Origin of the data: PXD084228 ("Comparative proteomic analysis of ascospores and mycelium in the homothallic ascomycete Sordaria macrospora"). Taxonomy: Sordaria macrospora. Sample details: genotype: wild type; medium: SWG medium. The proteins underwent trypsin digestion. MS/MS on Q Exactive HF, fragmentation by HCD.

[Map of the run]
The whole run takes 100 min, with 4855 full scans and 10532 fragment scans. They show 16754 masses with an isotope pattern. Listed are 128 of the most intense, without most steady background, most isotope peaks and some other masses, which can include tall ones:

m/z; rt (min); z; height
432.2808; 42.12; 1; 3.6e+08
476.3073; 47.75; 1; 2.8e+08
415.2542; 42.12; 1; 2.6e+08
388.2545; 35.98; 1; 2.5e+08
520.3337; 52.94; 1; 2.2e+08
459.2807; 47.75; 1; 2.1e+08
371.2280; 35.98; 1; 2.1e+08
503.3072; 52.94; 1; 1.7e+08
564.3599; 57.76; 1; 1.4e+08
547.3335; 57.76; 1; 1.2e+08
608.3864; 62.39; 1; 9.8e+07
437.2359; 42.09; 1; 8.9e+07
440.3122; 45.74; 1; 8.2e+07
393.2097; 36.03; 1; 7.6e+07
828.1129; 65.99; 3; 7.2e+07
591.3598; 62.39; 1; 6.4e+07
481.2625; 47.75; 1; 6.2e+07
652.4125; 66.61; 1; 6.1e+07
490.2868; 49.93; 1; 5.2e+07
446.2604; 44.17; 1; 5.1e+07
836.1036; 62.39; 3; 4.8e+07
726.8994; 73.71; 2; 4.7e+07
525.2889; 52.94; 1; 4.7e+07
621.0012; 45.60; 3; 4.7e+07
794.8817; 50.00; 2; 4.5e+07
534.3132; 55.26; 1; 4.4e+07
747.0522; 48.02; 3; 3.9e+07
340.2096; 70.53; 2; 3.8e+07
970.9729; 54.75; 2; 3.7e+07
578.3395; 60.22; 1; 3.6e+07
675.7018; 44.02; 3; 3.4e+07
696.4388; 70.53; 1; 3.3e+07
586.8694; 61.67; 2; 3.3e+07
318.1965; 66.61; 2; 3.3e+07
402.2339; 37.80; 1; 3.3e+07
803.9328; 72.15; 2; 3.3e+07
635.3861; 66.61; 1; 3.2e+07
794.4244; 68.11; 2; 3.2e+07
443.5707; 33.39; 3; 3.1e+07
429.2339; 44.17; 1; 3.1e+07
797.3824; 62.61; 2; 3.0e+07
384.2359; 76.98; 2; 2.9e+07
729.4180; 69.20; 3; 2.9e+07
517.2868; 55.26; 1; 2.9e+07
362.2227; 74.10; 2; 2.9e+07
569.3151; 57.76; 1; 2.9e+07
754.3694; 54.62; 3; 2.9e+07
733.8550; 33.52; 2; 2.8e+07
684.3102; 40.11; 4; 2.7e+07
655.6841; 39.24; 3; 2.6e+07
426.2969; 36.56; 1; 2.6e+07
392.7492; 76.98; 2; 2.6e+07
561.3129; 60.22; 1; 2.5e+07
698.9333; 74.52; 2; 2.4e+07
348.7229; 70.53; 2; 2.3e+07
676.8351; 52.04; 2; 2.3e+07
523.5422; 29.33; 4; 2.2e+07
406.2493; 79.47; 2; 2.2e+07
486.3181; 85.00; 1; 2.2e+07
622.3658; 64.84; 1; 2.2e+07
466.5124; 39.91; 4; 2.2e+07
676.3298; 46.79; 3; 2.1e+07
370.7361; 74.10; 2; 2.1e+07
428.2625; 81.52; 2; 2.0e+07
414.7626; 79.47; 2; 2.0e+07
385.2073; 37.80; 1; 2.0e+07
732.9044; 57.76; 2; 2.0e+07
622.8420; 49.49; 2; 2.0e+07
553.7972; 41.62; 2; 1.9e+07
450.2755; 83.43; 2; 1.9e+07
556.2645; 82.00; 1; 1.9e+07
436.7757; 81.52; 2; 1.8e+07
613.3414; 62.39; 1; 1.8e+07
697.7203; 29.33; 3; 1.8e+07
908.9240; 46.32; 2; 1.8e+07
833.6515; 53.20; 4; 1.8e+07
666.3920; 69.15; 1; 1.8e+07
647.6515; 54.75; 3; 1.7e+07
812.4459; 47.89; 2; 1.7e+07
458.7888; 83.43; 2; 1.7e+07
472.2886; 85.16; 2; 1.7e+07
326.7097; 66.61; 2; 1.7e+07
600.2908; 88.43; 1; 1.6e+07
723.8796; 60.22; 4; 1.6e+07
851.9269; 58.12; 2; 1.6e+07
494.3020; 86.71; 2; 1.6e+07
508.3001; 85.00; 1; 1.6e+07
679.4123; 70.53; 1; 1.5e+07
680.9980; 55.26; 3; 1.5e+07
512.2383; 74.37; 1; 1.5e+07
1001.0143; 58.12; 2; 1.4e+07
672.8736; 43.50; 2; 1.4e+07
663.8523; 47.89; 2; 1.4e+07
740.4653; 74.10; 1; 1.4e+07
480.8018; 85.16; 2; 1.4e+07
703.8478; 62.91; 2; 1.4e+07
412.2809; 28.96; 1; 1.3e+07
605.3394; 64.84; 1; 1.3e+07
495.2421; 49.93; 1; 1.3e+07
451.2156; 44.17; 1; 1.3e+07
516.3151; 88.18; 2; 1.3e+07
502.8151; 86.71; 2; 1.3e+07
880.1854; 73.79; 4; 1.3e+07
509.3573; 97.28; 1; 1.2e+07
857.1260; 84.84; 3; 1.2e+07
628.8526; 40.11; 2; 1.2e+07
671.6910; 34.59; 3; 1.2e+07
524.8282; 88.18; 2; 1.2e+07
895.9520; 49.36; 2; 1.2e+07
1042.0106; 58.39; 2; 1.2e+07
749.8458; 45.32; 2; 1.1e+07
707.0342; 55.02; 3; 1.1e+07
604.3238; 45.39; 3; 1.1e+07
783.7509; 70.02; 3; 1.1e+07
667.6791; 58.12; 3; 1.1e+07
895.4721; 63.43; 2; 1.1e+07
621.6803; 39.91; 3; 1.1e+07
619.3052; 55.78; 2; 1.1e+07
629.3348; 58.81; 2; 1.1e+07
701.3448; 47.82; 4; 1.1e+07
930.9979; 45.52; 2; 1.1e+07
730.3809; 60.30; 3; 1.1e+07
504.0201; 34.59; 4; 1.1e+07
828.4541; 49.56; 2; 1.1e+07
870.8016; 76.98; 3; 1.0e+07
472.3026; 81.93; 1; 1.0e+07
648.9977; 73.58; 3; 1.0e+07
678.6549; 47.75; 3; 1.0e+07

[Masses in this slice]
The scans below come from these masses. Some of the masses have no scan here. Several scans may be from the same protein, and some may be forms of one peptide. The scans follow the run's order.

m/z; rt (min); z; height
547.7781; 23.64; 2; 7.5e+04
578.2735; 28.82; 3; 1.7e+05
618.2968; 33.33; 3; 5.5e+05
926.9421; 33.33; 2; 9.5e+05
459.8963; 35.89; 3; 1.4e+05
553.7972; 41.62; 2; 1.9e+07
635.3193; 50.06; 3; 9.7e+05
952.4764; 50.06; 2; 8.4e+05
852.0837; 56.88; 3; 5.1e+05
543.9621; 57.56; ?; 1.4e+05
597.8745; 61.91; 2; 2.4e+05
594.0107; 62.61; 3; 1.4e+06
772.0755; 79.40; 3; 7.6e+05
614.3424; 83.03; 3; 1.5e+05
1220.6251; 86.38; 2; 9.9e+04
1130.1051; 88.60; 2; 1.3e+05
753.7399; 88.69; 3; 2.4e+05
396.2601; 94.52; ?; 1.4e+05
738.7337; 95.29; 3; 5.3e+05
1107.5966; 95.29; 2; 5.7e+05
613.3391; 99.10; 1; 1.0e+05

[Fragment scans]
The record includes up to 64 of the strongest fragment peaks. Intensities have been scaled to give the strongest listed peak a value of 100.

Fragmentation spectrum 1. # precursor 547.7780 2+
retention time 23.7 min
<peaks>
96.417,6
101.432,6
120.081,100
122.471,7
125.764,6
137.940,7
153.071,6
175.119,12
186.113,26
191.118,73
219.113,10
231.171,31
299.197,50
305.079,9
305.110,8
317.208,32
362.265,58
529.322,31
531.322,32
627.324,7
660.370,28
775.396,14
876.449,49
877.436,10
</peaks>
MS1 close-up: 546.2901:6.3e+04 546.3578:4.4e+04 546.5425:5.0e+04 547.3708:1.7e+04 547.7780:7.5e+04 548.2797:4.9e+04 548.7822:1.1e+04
Annotation: {"y1 +R": 175.119, "y5": 531.322, "y6 +E": 660.370, "y7 +D": 775.396, "y8 +T": 876.449, "b2 +AF": 219.113, "a2": 191.118, "Imm-F": 120.081}
Interpretation: AFTDESVAVR (high, 99%)
From: Importin N-terminal domain-containing protein (SMACR_03526, A0A8S9A677)

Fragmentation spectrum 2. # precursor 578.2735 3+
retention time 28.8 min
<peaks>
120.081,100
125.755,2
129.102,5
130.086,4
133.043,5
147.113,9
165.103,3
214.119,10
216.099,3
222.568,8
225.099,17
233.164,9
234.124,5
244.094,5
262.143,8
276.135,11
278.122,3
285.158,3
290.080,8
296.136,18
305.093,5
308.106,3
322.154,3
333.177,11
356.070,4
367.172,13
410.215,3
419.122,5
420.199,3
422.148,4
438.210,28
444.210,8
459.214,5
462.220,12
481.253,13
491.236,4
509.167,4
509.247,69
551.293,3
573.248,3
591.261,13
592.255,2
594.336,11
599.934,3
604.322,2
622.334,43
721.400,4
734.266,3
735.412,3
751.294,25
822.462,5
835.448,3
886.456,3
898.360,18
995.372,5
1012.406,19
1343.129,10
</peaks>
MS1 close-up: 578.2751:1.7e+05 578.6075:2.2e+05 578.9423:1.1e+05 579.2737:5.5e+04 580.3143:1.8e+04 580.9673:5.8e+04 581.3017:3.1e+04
Annotation: {"y1 +K": 147.113, "y2 +D": 262.143, "y3 +A": 333.177, "y4 +E": 462.220, "y5 +E": 591.261, "y6 +C(cam)": 751.294, "y7 +F": 898.360, "y8 +N": 1012.406, "b2 +SH": 225.099, "b3 +A": 296.136, "b4 +A": 367.172, "b5 +A": 438.210, "b6 +A": 509.247, "b7 +L": 622.334, "b8 +V": 721.400, "b9 +N": 835.448, "y1-H2O": 129.102, "y1-NH3": 130.086, "y4-H2O": 444.210, "y5-H2O": 573.248, "y6-NH3": 734.266, "y8-NH3": 995.372, "b3-H2O": 278.122, "b5-H2O": 420.199, "b6-H2O": 491.236, "b7-H2O": 604.322, "a5": 410.215, "a6": 481.253, "a7": 594.336, "internal-VN": 214.119, "internal-AAAA": 285.158, "internal-C(cam)E": 290.080, "internal-FC(cam)": 308.106, "internal-C(cam)EE": 419.122, "internal-NFC(cam)": 422.148, "Imm-F": 120.081, "Imm-C(cam)": 133.043}
Interpretation: SHAAAALVNFC(cam)EEADK (high, 99%)
From: Importin N-terminal domain-containing protein (SMACR_03526, A0A8S9A677)

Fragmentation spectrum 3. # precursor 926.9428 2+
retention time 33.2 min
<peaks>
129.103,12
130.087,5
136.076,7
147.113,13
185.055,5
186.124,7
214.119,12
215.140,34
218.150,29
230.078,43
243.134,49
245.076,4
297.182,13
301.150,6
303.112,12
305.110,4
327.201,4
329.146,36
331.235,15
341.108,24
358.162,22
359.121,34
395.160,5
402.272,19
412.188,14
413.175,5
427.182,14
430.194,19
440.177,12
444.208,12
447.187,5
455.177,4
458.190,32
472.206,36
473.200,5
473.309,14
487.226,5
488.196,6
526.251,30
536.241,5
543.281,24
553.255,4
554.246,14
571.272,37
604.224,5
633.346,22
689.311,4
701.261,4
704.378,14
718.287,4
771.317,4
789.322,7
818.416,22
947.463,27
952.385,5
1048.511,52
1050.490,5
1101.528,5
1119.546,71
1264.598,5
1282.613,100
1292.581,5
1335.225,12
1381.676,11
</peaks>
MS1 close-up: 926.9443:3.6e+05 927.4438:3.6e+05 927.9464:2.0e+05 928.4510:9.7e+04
Annotation: {"y1 +K": 147.113, "y2 +A": 218.150, "y3 +I": 331.235, "y4 +A": 402.272, "y5 +A": 473.309, "y6 +C(cam)": 633.346, "y7 +A": 704.378, "y8 +N": 818.416, "y9 +E": 947.463, "y10 +T": 1048.511, "y11 +A": 1119.546, "y12 +Y": 1282.613, "y13 +V": 1381.676, "b2 +IE": 243.134, "b3 +D": 358.162, "b4 +N": 472.206, "b5 +V": 571.272, "y1-H2O": 129.103, "y1-NH3": 130.087, "y11-H2O": 1101.528, "y12-H2O": 1264.598, "b4-NH3": 455.177, "b5-NH3": 554.246, "a2": 215.140, "a4": 444.208, "a5": 543.281, "internal-NV-CO": 186.124, "internal-NV": 214.119, "internal-DN": 230.078, "internal-ED": 245.076, "internal-AC(cam)A": 303.112, "internal-AAIA": 327.201, "internal-DNV": 329.146, "internal-EDN-H2O": 341.108, "internal-EDN": 359.121, "internal-EDNV": 458.190, "Imm-Y": 136.076}
Interpretation: IEDNVYATENAC(cam)AAIAK (high, 99%)
From: Importin N-terminal domain-containing protein (SMACR_03526, A0A8S9A677)

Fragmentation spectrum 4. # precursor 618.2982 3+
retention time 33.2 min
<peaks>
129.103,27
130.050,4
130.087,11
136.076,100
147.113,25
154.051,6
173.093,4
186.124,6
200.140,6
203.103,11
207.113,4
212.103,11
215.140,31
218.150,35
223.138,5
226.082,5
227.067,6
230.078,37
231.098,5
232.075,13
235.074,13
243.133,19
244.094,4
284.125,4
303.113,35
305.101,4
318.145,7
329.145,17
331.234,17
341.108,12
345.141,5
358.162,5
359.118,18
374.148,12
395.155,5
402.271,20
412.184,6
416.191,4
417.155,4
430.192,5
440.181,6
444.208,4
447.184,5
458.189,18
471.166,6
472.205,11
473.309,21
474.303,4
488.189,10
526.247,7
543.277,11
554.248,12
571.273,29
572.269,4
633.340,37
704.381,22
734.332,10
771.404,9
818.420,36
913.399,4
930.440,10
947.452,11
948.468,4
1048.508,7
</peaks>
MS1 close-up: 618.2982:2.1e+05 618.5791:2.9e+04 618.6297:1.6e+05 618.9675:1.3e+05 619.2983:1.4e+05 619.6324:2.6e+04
The same neutral mass as scan 3, at another charge and at about the same time. Recurring here: scan 3's y2, y3, y4, y5, y6, y7, y8 and y10.
Annotation: {"y1 +K": 147.113, "y2 +A": 218.150, "y3 +I": 331.234, "y4 +A": 402.271, "y5 +A": 473.309, "y6 +C(cam)": 633.340, "y7 +A": 704.381, "y8 +N": 818.420, "y10 +TE": 1048.508, "b2 +IE": 243.133, "b3 +D": 358.162, "b4 +N": 472.205, "b5 +V": 571.273, "b6 +Y": 734.332, "y1-H2O": 129.103, "y1-NH3": 130.087, "y2-H2O": 200.140, "y9-NH3": 930.440, "b5-NH3": 554.248, "a2": 215.140, "a4": 444.208, "a5": 543.277, "internal-AT": 173.093, "internal-TE-CO": 203.103, "internal-EN-H2O": 226.082, "internal-DN": 230.078, "internal-TE": 231.098, "internal-AC(cam)": 232.075, "internal-EN": 244.094, "internal-AC(cam)A": 303.113, "internal-DNV": 329.145, "internal-EDN-H2O": 341.108, "internal-TEN": 345.141, "internal-EDN": 359.118, "internal-AC(cam)AA": 374.148, "internal-NAC(cam)A": 417.155, "internal-EDNV": 458.189, "Imm-Y": 136.076}
Interpretation: IEDNVYATENAC(cam)AAIAK (high, 99%)
From: Importin N-terminal domain-containing protein (SMACR_03526, A0A8S9A677)

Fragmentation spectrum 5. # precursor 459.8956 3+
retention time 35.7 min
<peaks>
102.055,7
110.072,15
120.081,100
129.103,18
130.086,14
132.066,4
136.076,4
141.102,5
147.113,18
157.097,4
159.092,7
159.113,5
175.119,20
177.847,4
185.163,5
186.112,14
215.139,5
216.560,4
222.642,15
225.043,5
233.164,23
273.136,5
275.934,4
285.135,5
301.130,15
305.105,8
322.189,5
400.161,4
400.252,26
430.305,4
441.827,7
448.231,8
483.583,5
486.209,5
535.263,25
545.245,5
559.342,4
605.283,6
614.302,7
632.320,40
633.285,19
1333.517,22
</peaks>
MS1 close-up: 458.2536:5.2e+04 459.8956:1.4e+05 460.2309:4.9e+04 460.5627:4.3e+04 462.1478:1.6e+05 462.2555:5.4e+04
Annotation: {"y1 +R": 175.119, "y3 +WS": 448.231, "y4 +S": 535.263, "y5 +P": 632.320, "b2 +YH": 301.130, "b5 +GAG": 486.209, "b6 +F": 633.285, "y5-H2O": 614.302, "a2": 273.136, "a6": 605.283, "Imm-H": 110.072, "Imm-F": 120.081, "Imm-Y": 136.076, "Imm-W": 159.092}
Interpretation: YHGAGFLPSWSR (high, 99%)
From: Importin N-terminal domain-containing protein (SMACR_03526, A0A8S9A677)

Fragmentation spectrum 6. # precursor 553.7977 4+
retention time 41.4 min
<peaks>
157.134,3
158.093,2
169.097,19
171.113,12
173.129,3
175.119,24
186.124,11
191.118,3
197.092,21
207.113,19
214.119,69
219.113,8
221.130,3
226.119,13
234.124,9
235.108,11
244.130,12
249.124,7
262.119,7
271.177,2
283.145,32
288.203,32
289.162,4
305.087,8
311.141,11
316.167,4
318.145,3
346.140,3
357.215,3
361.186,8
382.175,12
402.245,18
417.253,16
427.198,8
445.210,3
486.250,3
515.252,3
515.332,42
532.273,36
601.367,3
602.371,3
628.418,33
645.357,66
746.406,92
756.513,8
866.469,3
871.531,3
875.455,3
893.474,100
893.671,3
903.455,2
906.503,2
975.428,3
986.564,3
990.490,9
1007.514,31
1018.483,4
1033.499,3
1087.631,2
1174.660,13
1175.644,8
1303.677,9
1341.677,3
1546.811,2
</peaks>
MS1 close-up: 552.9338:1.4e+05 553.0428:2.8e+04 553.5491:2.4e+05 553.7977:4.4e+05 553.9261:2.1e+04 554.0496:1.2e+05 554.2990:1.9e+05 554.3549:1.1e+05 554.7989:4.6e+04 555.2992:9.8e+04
Annotation: {"y1 +R": 175.119, "y2 +N": 289.162, "y3 +L": 402.245, "y4 +I": 515.332, "y5 +I": 628.418, "y6 +K": 756.513, "y7 +D": 871.531, "y8 +D": 986.564, "y10 +ST": 1174.660, "y11 +E": 1303.677, "y13 +DK": 1546.811, "b2 +VA": 171.113, "y1-NH3": 158.093, "b3-H2O": 316.167}
Interpretation: VAYFALDKESTDDKIILNR selected as M+1 (high, 99%)
From: glutamine--tRNA ligase (SMACR_03036, A0A8S8ZTZ8)

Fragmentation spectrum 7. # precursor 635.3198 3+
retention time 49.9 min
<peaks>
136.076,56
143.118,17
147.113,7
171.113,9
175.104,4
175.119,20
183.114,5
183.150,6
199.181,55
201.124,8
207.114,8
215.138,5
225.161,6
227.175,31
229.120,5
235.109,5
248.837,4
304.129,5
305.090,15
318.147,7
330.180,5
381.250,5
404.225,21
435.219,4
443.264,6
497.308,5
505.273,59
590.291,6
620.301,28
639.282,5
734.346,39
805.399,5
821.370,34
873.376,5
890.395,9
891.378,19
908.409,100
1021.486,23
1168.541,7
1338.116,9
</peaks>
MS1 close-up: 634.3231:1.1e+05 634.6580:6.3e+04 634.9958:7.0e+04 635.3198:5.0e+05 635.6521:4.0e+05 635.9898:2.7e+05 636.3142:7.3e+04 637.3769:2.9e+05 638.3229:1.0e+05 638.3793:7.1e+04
Annotation: {"y1 +R": 175.119, "y3 +TQ": 404.225, "y4 +T": 505.273, "y5 +D": 620.301, "y6 +N": 734.346, "y7 +S": 821.370, "y8 +S": 908.409, "y9 +L": 1021.486, "b2 +LL": 227.175, "y8-H2O": 890.395, "y8-NH3": 891.378, "b4-H2O": 381.250, "a2": 199.181, "internal-LS-H2O": 183.114, "internal-LS": 201.124, "internal-SF-CO": 207.114, "internal-SF": 235.109, "Imm-Y": 136.076}
Interpretation: LLATYSSFLSSNDTTQR (high, 99%)
From: Importin N-terminal domain-containing protein (SMACR_03526, A0A8S9A677)

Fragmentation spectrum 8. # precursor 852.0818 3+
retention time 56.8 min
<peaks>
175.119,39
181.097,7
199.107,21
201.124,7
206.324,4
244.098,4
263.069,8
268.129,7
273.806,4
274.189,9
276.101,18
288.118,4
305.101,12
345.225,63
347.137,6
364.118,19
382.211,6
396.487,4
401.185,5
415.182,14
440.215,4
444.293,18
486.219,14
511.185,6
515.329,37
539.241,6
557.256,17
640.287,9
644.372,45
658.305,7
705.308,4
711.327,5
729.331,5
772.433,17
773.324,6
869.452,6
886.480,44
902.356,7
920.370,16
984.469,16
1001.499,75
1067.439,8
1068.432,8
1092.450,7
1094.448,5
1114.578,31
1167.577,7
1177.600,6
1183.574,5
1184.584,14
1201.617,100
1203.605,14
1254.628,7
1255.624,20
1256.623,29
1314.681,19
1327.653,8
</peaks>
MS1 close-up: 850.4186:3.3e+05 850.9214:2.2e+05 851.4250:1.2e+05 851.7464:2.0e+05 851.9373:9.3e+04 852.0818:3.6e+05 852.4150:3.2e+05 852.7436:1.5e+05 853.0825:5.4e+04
Annotation: {"y1 +R": 175.119, "y2 +V": 274.189, "y3 +A": 345.225, "y4 +V": 444.293, "y5 +A": 515.329, "y6 +E": 644.372, "y7 +Q": 772.433, "y8 +N": 886.480, "y9 +D": 1001.499, "y10 +L": 1114.578, "y11 +S": 1201.617, "b7": 658.305, "b11": 1092.450, "y8-NH3": 869.452, "y9-NH3": 984.469, "y11-NH3": 1184.584, "b5-H2O": 440.215, "b7-H2O": 640.287, "b8-H2O": 711.327, "internal-TP-H2O": 181.097, "internal-TP": 199.107, "internal-LS": 201.124, "internal-DM(ox)": 263.069, "internal-SEA": 288.118, "internal-TDM(ox)": 364.118, "internal-PTSE": 415.182, "internal-PTSEA": 486.219, "internal-TDM(ox)F": 511.185, "internal-PTSEAA": 557.256}
Interpretation: ATPTSEAATDM(ox)FLSLDNQEAVAVR selected as M+1 (high, 99%)
From: Importin N-terminal domain-containing protein (SMACR_03526, A0A8S9A677)

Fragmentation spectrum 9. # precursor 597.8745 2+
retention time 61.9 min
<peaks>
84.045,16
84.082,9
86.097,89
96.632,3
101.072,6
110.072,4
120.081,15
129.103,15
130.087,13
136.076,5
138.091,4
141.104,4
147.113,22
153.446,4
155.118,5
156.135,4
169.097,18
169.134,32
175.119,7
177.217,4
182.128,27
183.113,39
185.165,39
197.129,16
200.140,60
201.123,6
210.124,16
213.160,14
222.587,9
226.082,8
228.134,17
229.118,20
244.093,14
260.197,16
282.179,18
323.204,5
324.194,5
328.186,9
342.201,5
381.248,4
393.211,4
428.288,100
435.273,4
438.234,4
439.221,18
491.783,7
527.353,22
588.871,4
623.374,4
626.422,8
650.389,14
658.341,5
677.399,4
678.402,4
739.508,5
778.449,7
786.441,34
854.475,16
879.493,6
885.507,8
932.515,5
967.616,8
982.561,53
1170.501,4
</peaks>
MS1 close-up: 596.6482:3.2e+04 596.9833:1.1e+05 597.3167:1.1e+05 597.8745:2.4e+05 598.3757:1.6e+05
Annotation: {"y1 +K": 147.113, "y2 +L": 260.197, "y4 +PA": 428.288, "y5 +V": 527.353, "y6 +V": 626.422, "y7 +L": 739.508, "y9 +LD": 967.616, "b2 +QV": 228.134, "y1-H2O": 129.103, "y1-NH3": 130.087, "b2-H2O": 210.124, "b3-H2O": 323.204, "b3-NH3": 324.194, "b4-H2O": 438.234, "b4-NH3": 439.221, "b6-H2O": 650.389, "a1": 101.072, "a2": 200.140, "p-H2O²⁺": 588.871, "internal-PA-CO": 141.104, "internal-PA": 169.097, "internal-VP-CO": 169.134, "internal-VL-CO": 185.165, "internal-VP": 197.129, "internal-LD-CO": 201.123, "internal-VL": 213.160, "internal-LD": 229.118, "internal-PAL": 282.179, "internal-VLD": 328.186, "internal-LDL": 342.201, "internal-VPAL": 381.248, "Imm-Q-NH3": 84.045, "Imm-K-NH3": 84.082, "Imm-L/I": 86.097}
Interpretation: QVLDLVVPALK (high, 99%)
From: Importin N-terminal domain-containing protein (SMACR_03526, A0A8S9A677)

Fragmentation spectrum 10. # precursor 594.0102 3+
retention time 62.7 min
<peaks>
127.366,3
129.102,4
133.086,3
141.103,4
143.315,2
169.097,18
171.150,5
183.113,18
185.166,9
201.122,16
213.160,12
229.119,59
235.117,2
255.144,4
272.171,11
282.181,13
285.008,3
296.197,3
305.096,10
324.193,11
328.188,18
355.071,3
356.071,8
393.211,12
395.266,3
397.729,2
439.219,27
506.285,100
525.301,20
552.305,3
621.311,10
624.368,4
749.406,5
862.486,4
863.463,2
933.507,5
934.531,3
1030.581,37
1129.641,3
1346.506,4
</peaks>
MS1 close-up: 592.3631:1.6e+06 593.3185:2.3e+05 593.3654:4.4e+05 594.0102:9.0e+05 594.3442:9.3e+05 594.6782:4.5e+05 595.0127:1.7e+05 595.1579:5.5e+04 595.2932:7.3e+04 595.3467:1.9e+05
Annotation: {"y2 +PR": 272.171, "y4 +PH": 506.285, "y5 +D": 621.311, "y6 +K": 749.406, "y7 +L": 862.486, "y9 +PA": 1030.581, "y10 +V": 1129.641, "b3 +(pyro)-QVL": 324.193, "b4 +D": 439.219, "b5 +L": 552.305, "y2-NH3": 255.144, "a2": 183.113, "a3": 296.197, "internal-PA-CO": 141.103, "internal-PA": 169.097, "internal-VL-CO": 185.166, "internal-LD-CO": 201.122, "internal-VL": 213.160, "internal-LD": 229.119, "internal-PH": 235.117, "internal-PAL": 282.181, "internal-VLD": 328.188, "internal-PALKD": 525.301}
Interpretation: (pyro)-QVLDLVVPALKDPHPR (high, 99%)
From: Importin N-terminal domain-containing protein (SMACR_03526, A0A8S9A677)

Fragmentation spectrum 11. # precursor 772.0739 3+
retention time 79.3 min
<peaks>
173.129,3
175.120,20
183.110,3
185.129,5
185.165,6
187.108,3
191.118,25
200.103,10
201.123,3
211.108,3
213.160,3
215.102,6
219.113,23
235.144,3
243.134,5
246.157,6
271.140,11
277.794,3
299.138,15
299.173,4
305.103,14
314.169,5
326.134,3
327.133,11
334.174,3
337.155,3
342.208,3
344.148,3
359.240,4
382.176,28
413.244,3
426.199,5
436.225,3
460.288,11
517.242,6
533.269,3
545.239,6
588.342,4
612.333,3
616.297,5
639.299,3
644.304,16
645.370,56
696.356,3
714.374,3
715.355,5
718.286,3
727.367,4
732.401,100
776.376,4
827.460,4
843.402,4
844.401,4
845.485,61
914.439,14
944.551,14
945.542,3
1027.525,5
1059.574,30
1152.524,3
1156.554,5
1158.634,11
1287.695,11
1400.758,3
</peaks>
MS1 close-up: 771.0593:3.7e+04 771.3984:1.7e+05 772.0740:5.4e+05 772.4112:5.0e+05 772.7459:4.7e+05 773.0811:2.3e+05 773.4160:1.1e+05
Annotation: {"y1 +R": 175.120, "y2 +A": 246.157, "y3 +L": 359.240, "y4 +T": 460.288, "y5 +Q": 588.342, "y6 +G": 645.370, "y7 +S": 732.401, "y8 +L": 845.485, "y9 +V": 944.551, "y10 +D": 1059.574, "y11 +V": 1158.634, "y12 +E": 1287.695, "y13 +L": 1400.758, "b2 +AF": 219.113, "b3 +Y": 382.176, "b4 +Y": 545.239, "b5 +V": 644.304, "b6 +A": 715.355, "b7 +Q": 843.402, "b8 +A": 914.439, "b9 +L": 1027.525, "b10 +E": 1156.554, "y3-NH3": 342.208, "y8-H2O": 827.460, "a2": 191.118, "a4": 517.242, "internal-LS-CO": 173.129, "internal-AL": 185.129, "internal-VL-CO": 185.165, "internal-VD-CO": 187.108, "internal-AQ": 200.103, "internal-LS": 201.123, "internal-VL": 213.160, "internal-VD": 215.102, "internal-LE": 243.134, "internal-AQA": 271.140, "internal-YY-CO": 299.138, "internal-VAQ": 299.173, "internal-ALE": 314.169, "internal-EVD-H2O": 326.134, "internal-YY": 327.133, "internal-YVA": 334.174, "internal-EVD": 344.148, "internal-YYV": 426.199}
Interpretation: AFYYVAQALEVDVLSGQTLAR (high, 99%)
From: Importin N-terminal domain-containing protein (SMACR_03526, A0A8S9A677)

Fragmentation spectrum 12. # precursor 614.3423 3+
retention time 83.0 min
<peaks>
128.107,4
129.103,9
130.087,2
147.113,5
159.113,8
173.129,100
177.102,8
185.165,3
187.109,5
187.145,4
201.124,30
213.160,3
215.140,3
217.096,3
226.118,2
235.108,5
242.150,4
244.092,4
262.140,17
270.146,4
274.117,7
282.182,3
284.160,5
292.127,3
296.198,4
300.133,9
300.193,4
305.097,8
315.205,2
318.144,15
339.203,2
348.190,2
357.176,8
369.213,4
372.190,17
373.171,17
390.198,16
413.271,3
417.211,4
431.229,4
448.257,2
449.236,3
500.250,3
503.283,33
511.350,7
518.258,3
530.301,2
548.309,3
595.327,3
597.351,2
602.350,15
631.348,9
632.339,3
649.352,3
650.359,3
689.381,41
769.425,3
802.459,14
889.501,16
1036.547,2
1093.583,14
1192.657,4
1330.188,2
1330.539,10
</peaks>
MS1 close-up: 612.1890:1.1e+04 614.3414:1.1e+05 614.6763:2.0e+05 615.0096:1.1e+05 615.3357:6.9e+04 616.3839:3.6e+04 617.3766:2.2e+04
Annotation: {"y1 +K": 147.113, "y2 +D": 262.140, "y3 +Q": 390.198, "y4 +I": 503.283, "y5 +V": 602.350, "y6 +S": 689.381, "y7 +I": 802.459, "y8 +S": 889.501, "y10 +GF": 1093.583, "y11 +V": 1192.657, "b2 +TV": 201.124, "b3 +F": 348.190, "b6 +STL": 649.352, "y1-H2O": 129.103, "y1-NH3": 130.087, "y3-H2O": 372.190, "y3-NH3": 373.171, "b4-H2O": 417.211, "b5-H2O": 518.258, "b6-H2O": 631.348, "a2": 173.129, "internal-SV-CO": 159.113, "internal-LV-CO": 185.165, "internal-SV": 187.109, "internal-TL-CO": 187.145, "internal-LV": 213.160, "internal-TL": 215.140, "internal-FS-H2O": 217.096, "internal-FS": 235.108, "internal-IQ": 242.150, "internal-QD": 244.092, "internal-GFS-H2O": 274.117, "internal-ISV-H2O": 282.182, "internal-GFS": 292.127, "internal-ISV": 300.193, "internal-IQD": 357.176, "internal-FSTL": 449.236}
Interpretation: TVFSTLVGFSISVIQDK (high, 99%)
From: Importin N-terminal domain-containing protein (SMACR_03526, A0A8S9A677)

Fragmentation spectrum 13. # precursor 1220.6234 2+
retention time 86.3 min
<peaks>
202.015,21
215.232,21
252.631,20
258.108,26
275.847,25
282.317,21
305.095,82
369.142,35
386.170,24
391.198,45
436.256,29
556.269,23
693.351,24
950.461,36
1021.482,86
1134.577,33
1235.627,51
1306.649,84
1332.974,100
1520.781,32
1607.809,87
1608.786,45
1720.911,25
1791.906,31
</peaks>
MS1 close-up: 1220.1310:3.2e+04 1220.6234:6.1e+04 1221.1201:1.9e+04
Annotation: {"y4": 436.256, "y6 +EQ": 693.351, "y9 +DAA": 950.461, "y10 +A": 1021.482, "y11 +I": 1134.577, "y12 +T": 1235.627, "y13 +A": 1306.649, "y15 +TI": 1520.781, "y16 +S": 1607.809, "y17 +L": 1720.911, "b3 +YVQ": 391.198, "internal-QE": 258.108}
Interpretation: YVQEQALSTIATIADAAEQAFAK selected as M+1 (medium, 80%) / YVQEQ(deam)ALSTIATIADAAEQAFAK (very low, 10%)
The 1 Da shift has two readings: isotope or deamidation.
From: Importin N-terminal domain-containing protein (SMACR_03526, A0A8S9A677)

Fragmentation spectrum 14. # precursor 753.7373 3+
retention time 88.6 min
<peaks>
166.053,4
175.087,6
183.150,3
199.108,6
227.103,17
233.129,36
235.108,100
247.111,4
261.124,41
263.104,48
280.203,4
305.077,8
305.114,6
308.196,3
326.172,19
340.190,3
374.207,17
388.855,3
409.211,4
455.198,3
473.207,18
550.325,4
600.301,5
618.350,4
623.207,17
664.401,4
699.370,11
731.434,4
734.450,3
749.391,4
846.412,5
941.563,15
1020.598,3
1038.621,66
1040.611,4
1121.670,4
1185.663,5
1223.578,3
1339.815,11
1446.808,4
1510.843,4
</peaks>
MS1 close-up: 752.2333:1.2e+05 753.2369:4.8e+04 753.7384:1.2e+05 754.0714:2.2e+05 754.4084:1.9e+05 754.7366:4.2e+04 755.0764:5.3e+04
Annotation: {"y6": 618.350, "y7 +L": 731.434, "y9 +PL": 941.563, "y10 +P": 1038.621, "y11 +M(ox)": 1185.663, "y14 +PEV": 1510.843, "b2 +DF": 263.104, "b6": 749.391, "y11-CH4SO": 1121.670, "a2": 235.108, "internal-PE-CO": 199.108, "internal-PE": 227.103, "internal-PY-CO": 233.129, "internal-VM(ox)": 247.111, "internal-PY": 261.124, "internal-PPL": 308.196, "internal-PEV": 326.172, "internal-LPE": 340.190, "internal-LPY": 374.207, "internal-PEVM(ox)": 473.207, "internal-PPLLE": 550.325, "internal-PYLPEV": 699.370}
Interpretation: DFLPYLPEVM(ox)PPLLELASAK (fairly high, 90%)
From: Importin N-terminal domain-containing protein (SMACR_03526, A0A8S9A677)

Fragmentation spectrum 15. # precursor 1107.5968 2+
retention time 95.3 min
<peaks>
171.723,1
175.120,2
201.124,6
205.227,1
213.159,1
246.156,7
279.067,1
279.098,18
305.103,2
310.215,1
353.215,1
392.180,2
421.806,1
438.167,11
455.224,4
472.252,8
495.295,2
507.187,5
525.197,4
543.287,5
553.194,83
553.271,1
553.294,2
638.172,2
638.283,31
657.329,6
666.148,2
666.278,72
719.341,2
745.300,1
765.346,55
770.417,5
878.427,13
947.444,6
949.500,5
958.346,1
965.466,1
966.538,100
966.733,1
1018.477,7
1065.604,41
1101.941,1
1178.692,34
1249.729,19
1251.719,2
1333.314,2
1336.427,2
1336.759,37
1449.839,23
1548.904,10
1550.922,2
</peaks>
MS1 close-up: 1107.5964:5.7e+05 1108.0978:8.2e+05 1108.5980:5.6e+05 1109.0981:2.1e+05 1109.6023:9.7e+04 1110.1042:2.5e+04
Annotation: {"y1 +R": 175.120, "y2 +A": 246.156, "y4 +PE": 472.252, "y5 +A": 543.287, "y6 +N": 657.329, "y7 +L": 770.417, "y9 +PV": 966.538, "y10 +V": 1065.604, "y11 +I": 1178.692, "y12 +A": 1249.729, "y13 +S": 1336.759, "y14 +L": 1449.839, "y15 +V": 1548.904, "b3 +(pyro)-QYY": 438.167, "b4 +D": 553.194, "b5 +I": 666.278, "b6 +V": 765.346, "b7 +L": 878.427, "b8 +S": 965.466, "y4-NH3": 455.224, "b8-H2O": 947.444, "a4": 525.197, "a5": 638.283, "internal-LS": 201.124, "internal-IV": 213.159, "internal-YD": 279.098, "internal-IVP": 310.215, "internal-YDI": 392.180, "internal-PVLNA": 495.295}
Interpretation: (pyro)-QYYDIVLSAIVPVLNAPEAR (high, 99%)
From: Importin N-terminal domain-containing protein (SMACR_03526, A0A8S9A677)

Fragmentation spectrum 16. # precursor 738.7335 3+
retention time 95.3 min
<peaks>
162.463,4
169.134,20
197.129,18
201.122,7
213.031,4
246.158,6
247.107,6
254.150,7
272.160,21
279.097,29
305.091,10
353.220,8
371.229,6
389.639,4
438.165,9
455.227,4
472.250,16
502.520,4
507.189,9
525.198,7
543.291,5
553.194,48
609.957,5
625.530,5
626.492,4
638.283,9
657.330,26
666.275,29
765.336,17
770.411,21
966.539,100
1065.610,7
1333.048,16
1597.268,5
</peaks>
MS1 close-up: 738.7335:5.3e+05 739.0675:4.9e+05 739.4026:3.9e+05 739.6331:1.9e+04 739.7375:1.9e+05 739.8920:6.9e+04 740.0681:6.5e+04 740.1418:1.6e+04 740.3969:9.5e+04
Same neutral mass as scan 15, in a different charge state and at about the same time. Shared peaks include that scan's b6, y2, y4, y5, y6, y7, y9 and y10.
Annotation: {"y2 +AR": 246.158, "y4 +PE": 472.250, "y5 +A": 543.291, "y6 +N": 657.330, "y7 +L": 770.411, "y9 +PV": 966.539, "y10 +V": 1065.610, "b3 +(pyro)-QYY": 438.165, "b4 +D": 553.194, "b5 +I": 666.275, "b6 +V": 765.336, "y4-NH3": 455.227, "a2": 247.107, "a4": 525.198, "a5": 638.283, "internal-VP-CO": 169.134, "internal-VP": 197.129, "internal-LS": 201.122, "internal-LSA-H2O": 254.150, "internal-LSA": 272.160, "internal-YD": 279.097, "internal-VLSA": 371.229}
Interpretation: (pyro)-QYYDIVLSAIVPVLNAPEAR (high, 99%)
From: Importin N-terminal domain-containing protein (SMACR_03526, A0A8S9A677)

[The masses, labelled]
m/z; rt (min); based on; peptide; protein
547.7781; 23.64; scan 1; AFTDESVAVR; Importin N-terminal domain-containing protein (A0A8S9A677)
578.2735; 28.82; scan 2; SHAAAALVNFC(cam)EEADK; Importin N-terminal domain-containing protein (A0A8S9A677)
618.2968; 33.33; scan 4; IEDNVYATENAC(cam)AAIAK; Importin N-terminal domain-containing protein (A0A8S9A677)
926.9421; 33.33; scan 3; IEDNVYATENAC(cam)AAIAK; Importin N-terminal domain-containing protein (A0A8S9A677)
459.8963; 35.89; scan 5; YHGAGFLPSWSR; Importin N-terminal domain-containing protein (A0A8S9A677)
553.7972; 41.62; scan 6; VAYFALDKESTDDKIILNR selected as M+1; glutamine--tRNA ligase (A0A8S8ZTZ8)
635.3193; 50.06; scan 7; LLATYSSFLSSNDTTQR; Importin N-terminal domain-containing protein (A0A8S9A677)
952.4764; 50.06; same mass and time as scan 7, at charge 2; LLATYSSFLSSNDTTQR; Importin N-terminal domain-containing protein (A0A8S9A677)
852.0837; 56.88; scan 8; ATPTSEAATDM(ox)FLSLDNQEAVAVR selected as M+1; Importin N-terminal domain-containing protein (A0A8S9A677)
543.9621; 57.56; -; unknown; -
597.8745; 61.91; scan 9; QVLDLVVPALK; Importin N-terminal domain-containing protein (A0A8S9A677)
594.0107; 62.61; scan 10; (pyro)-QVLDLVVPALKDPHPR; Importin N-terminal domain-containing protein (A0A8S9A677)
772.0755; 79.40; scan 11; AFYYVAQALEVDVLSGQTLAR; Importin N-terminal domain-containing protein (A0A8S9A677)
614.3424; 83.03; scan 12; TVFSTLVGFSISVIQDK; Importin N-terminal domain-containing protein (A0A8S9A677)
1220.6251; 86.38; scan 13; YVQEQALSTIATIADAAEQAFAK selected as M+1 (uncertain); Importin N-terminal domain-containing protein (A0A8S9A677)
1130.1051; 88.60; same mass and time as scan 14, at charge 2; DFLPYLPEVM(ox)PPLLELASAK; Importin N-terminal domain-containing protein (A0A8S9A677)
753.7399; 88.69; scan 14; DFLPYLPEVM(ox)PPLLELASAK; Importin N-terminal domain-containing protein (A0A8S9A677)
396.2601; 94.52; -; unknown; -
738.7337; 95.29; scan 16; (pyro)-QYYDIVLSAIVPVLNAPEAR; Importin N-terminal domain-containing protein (A0A8S9A677)
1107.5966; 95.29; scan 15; (pyro)-QYYDIVLSAIVPVLNAPEAR; Importin N-terminal domain-containing protein (A0A8S9A677)
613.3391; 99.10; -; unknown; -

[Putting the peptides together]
- Scans 1, 2, 3, 4, 5, 7, 8, 9, 10, 11, 12, 13, 14, 15 and 16: 13 peptides of Importin N-terminal domain-containing protein (SMACR_03526, A0A8S9A677). These scans cover residues 80-103, 188-197, 262-278, 412-427, 450-469, 472-487, 511-533, 620-639, 857-885, 966-982 and 1039-1059 of its 1096 residues.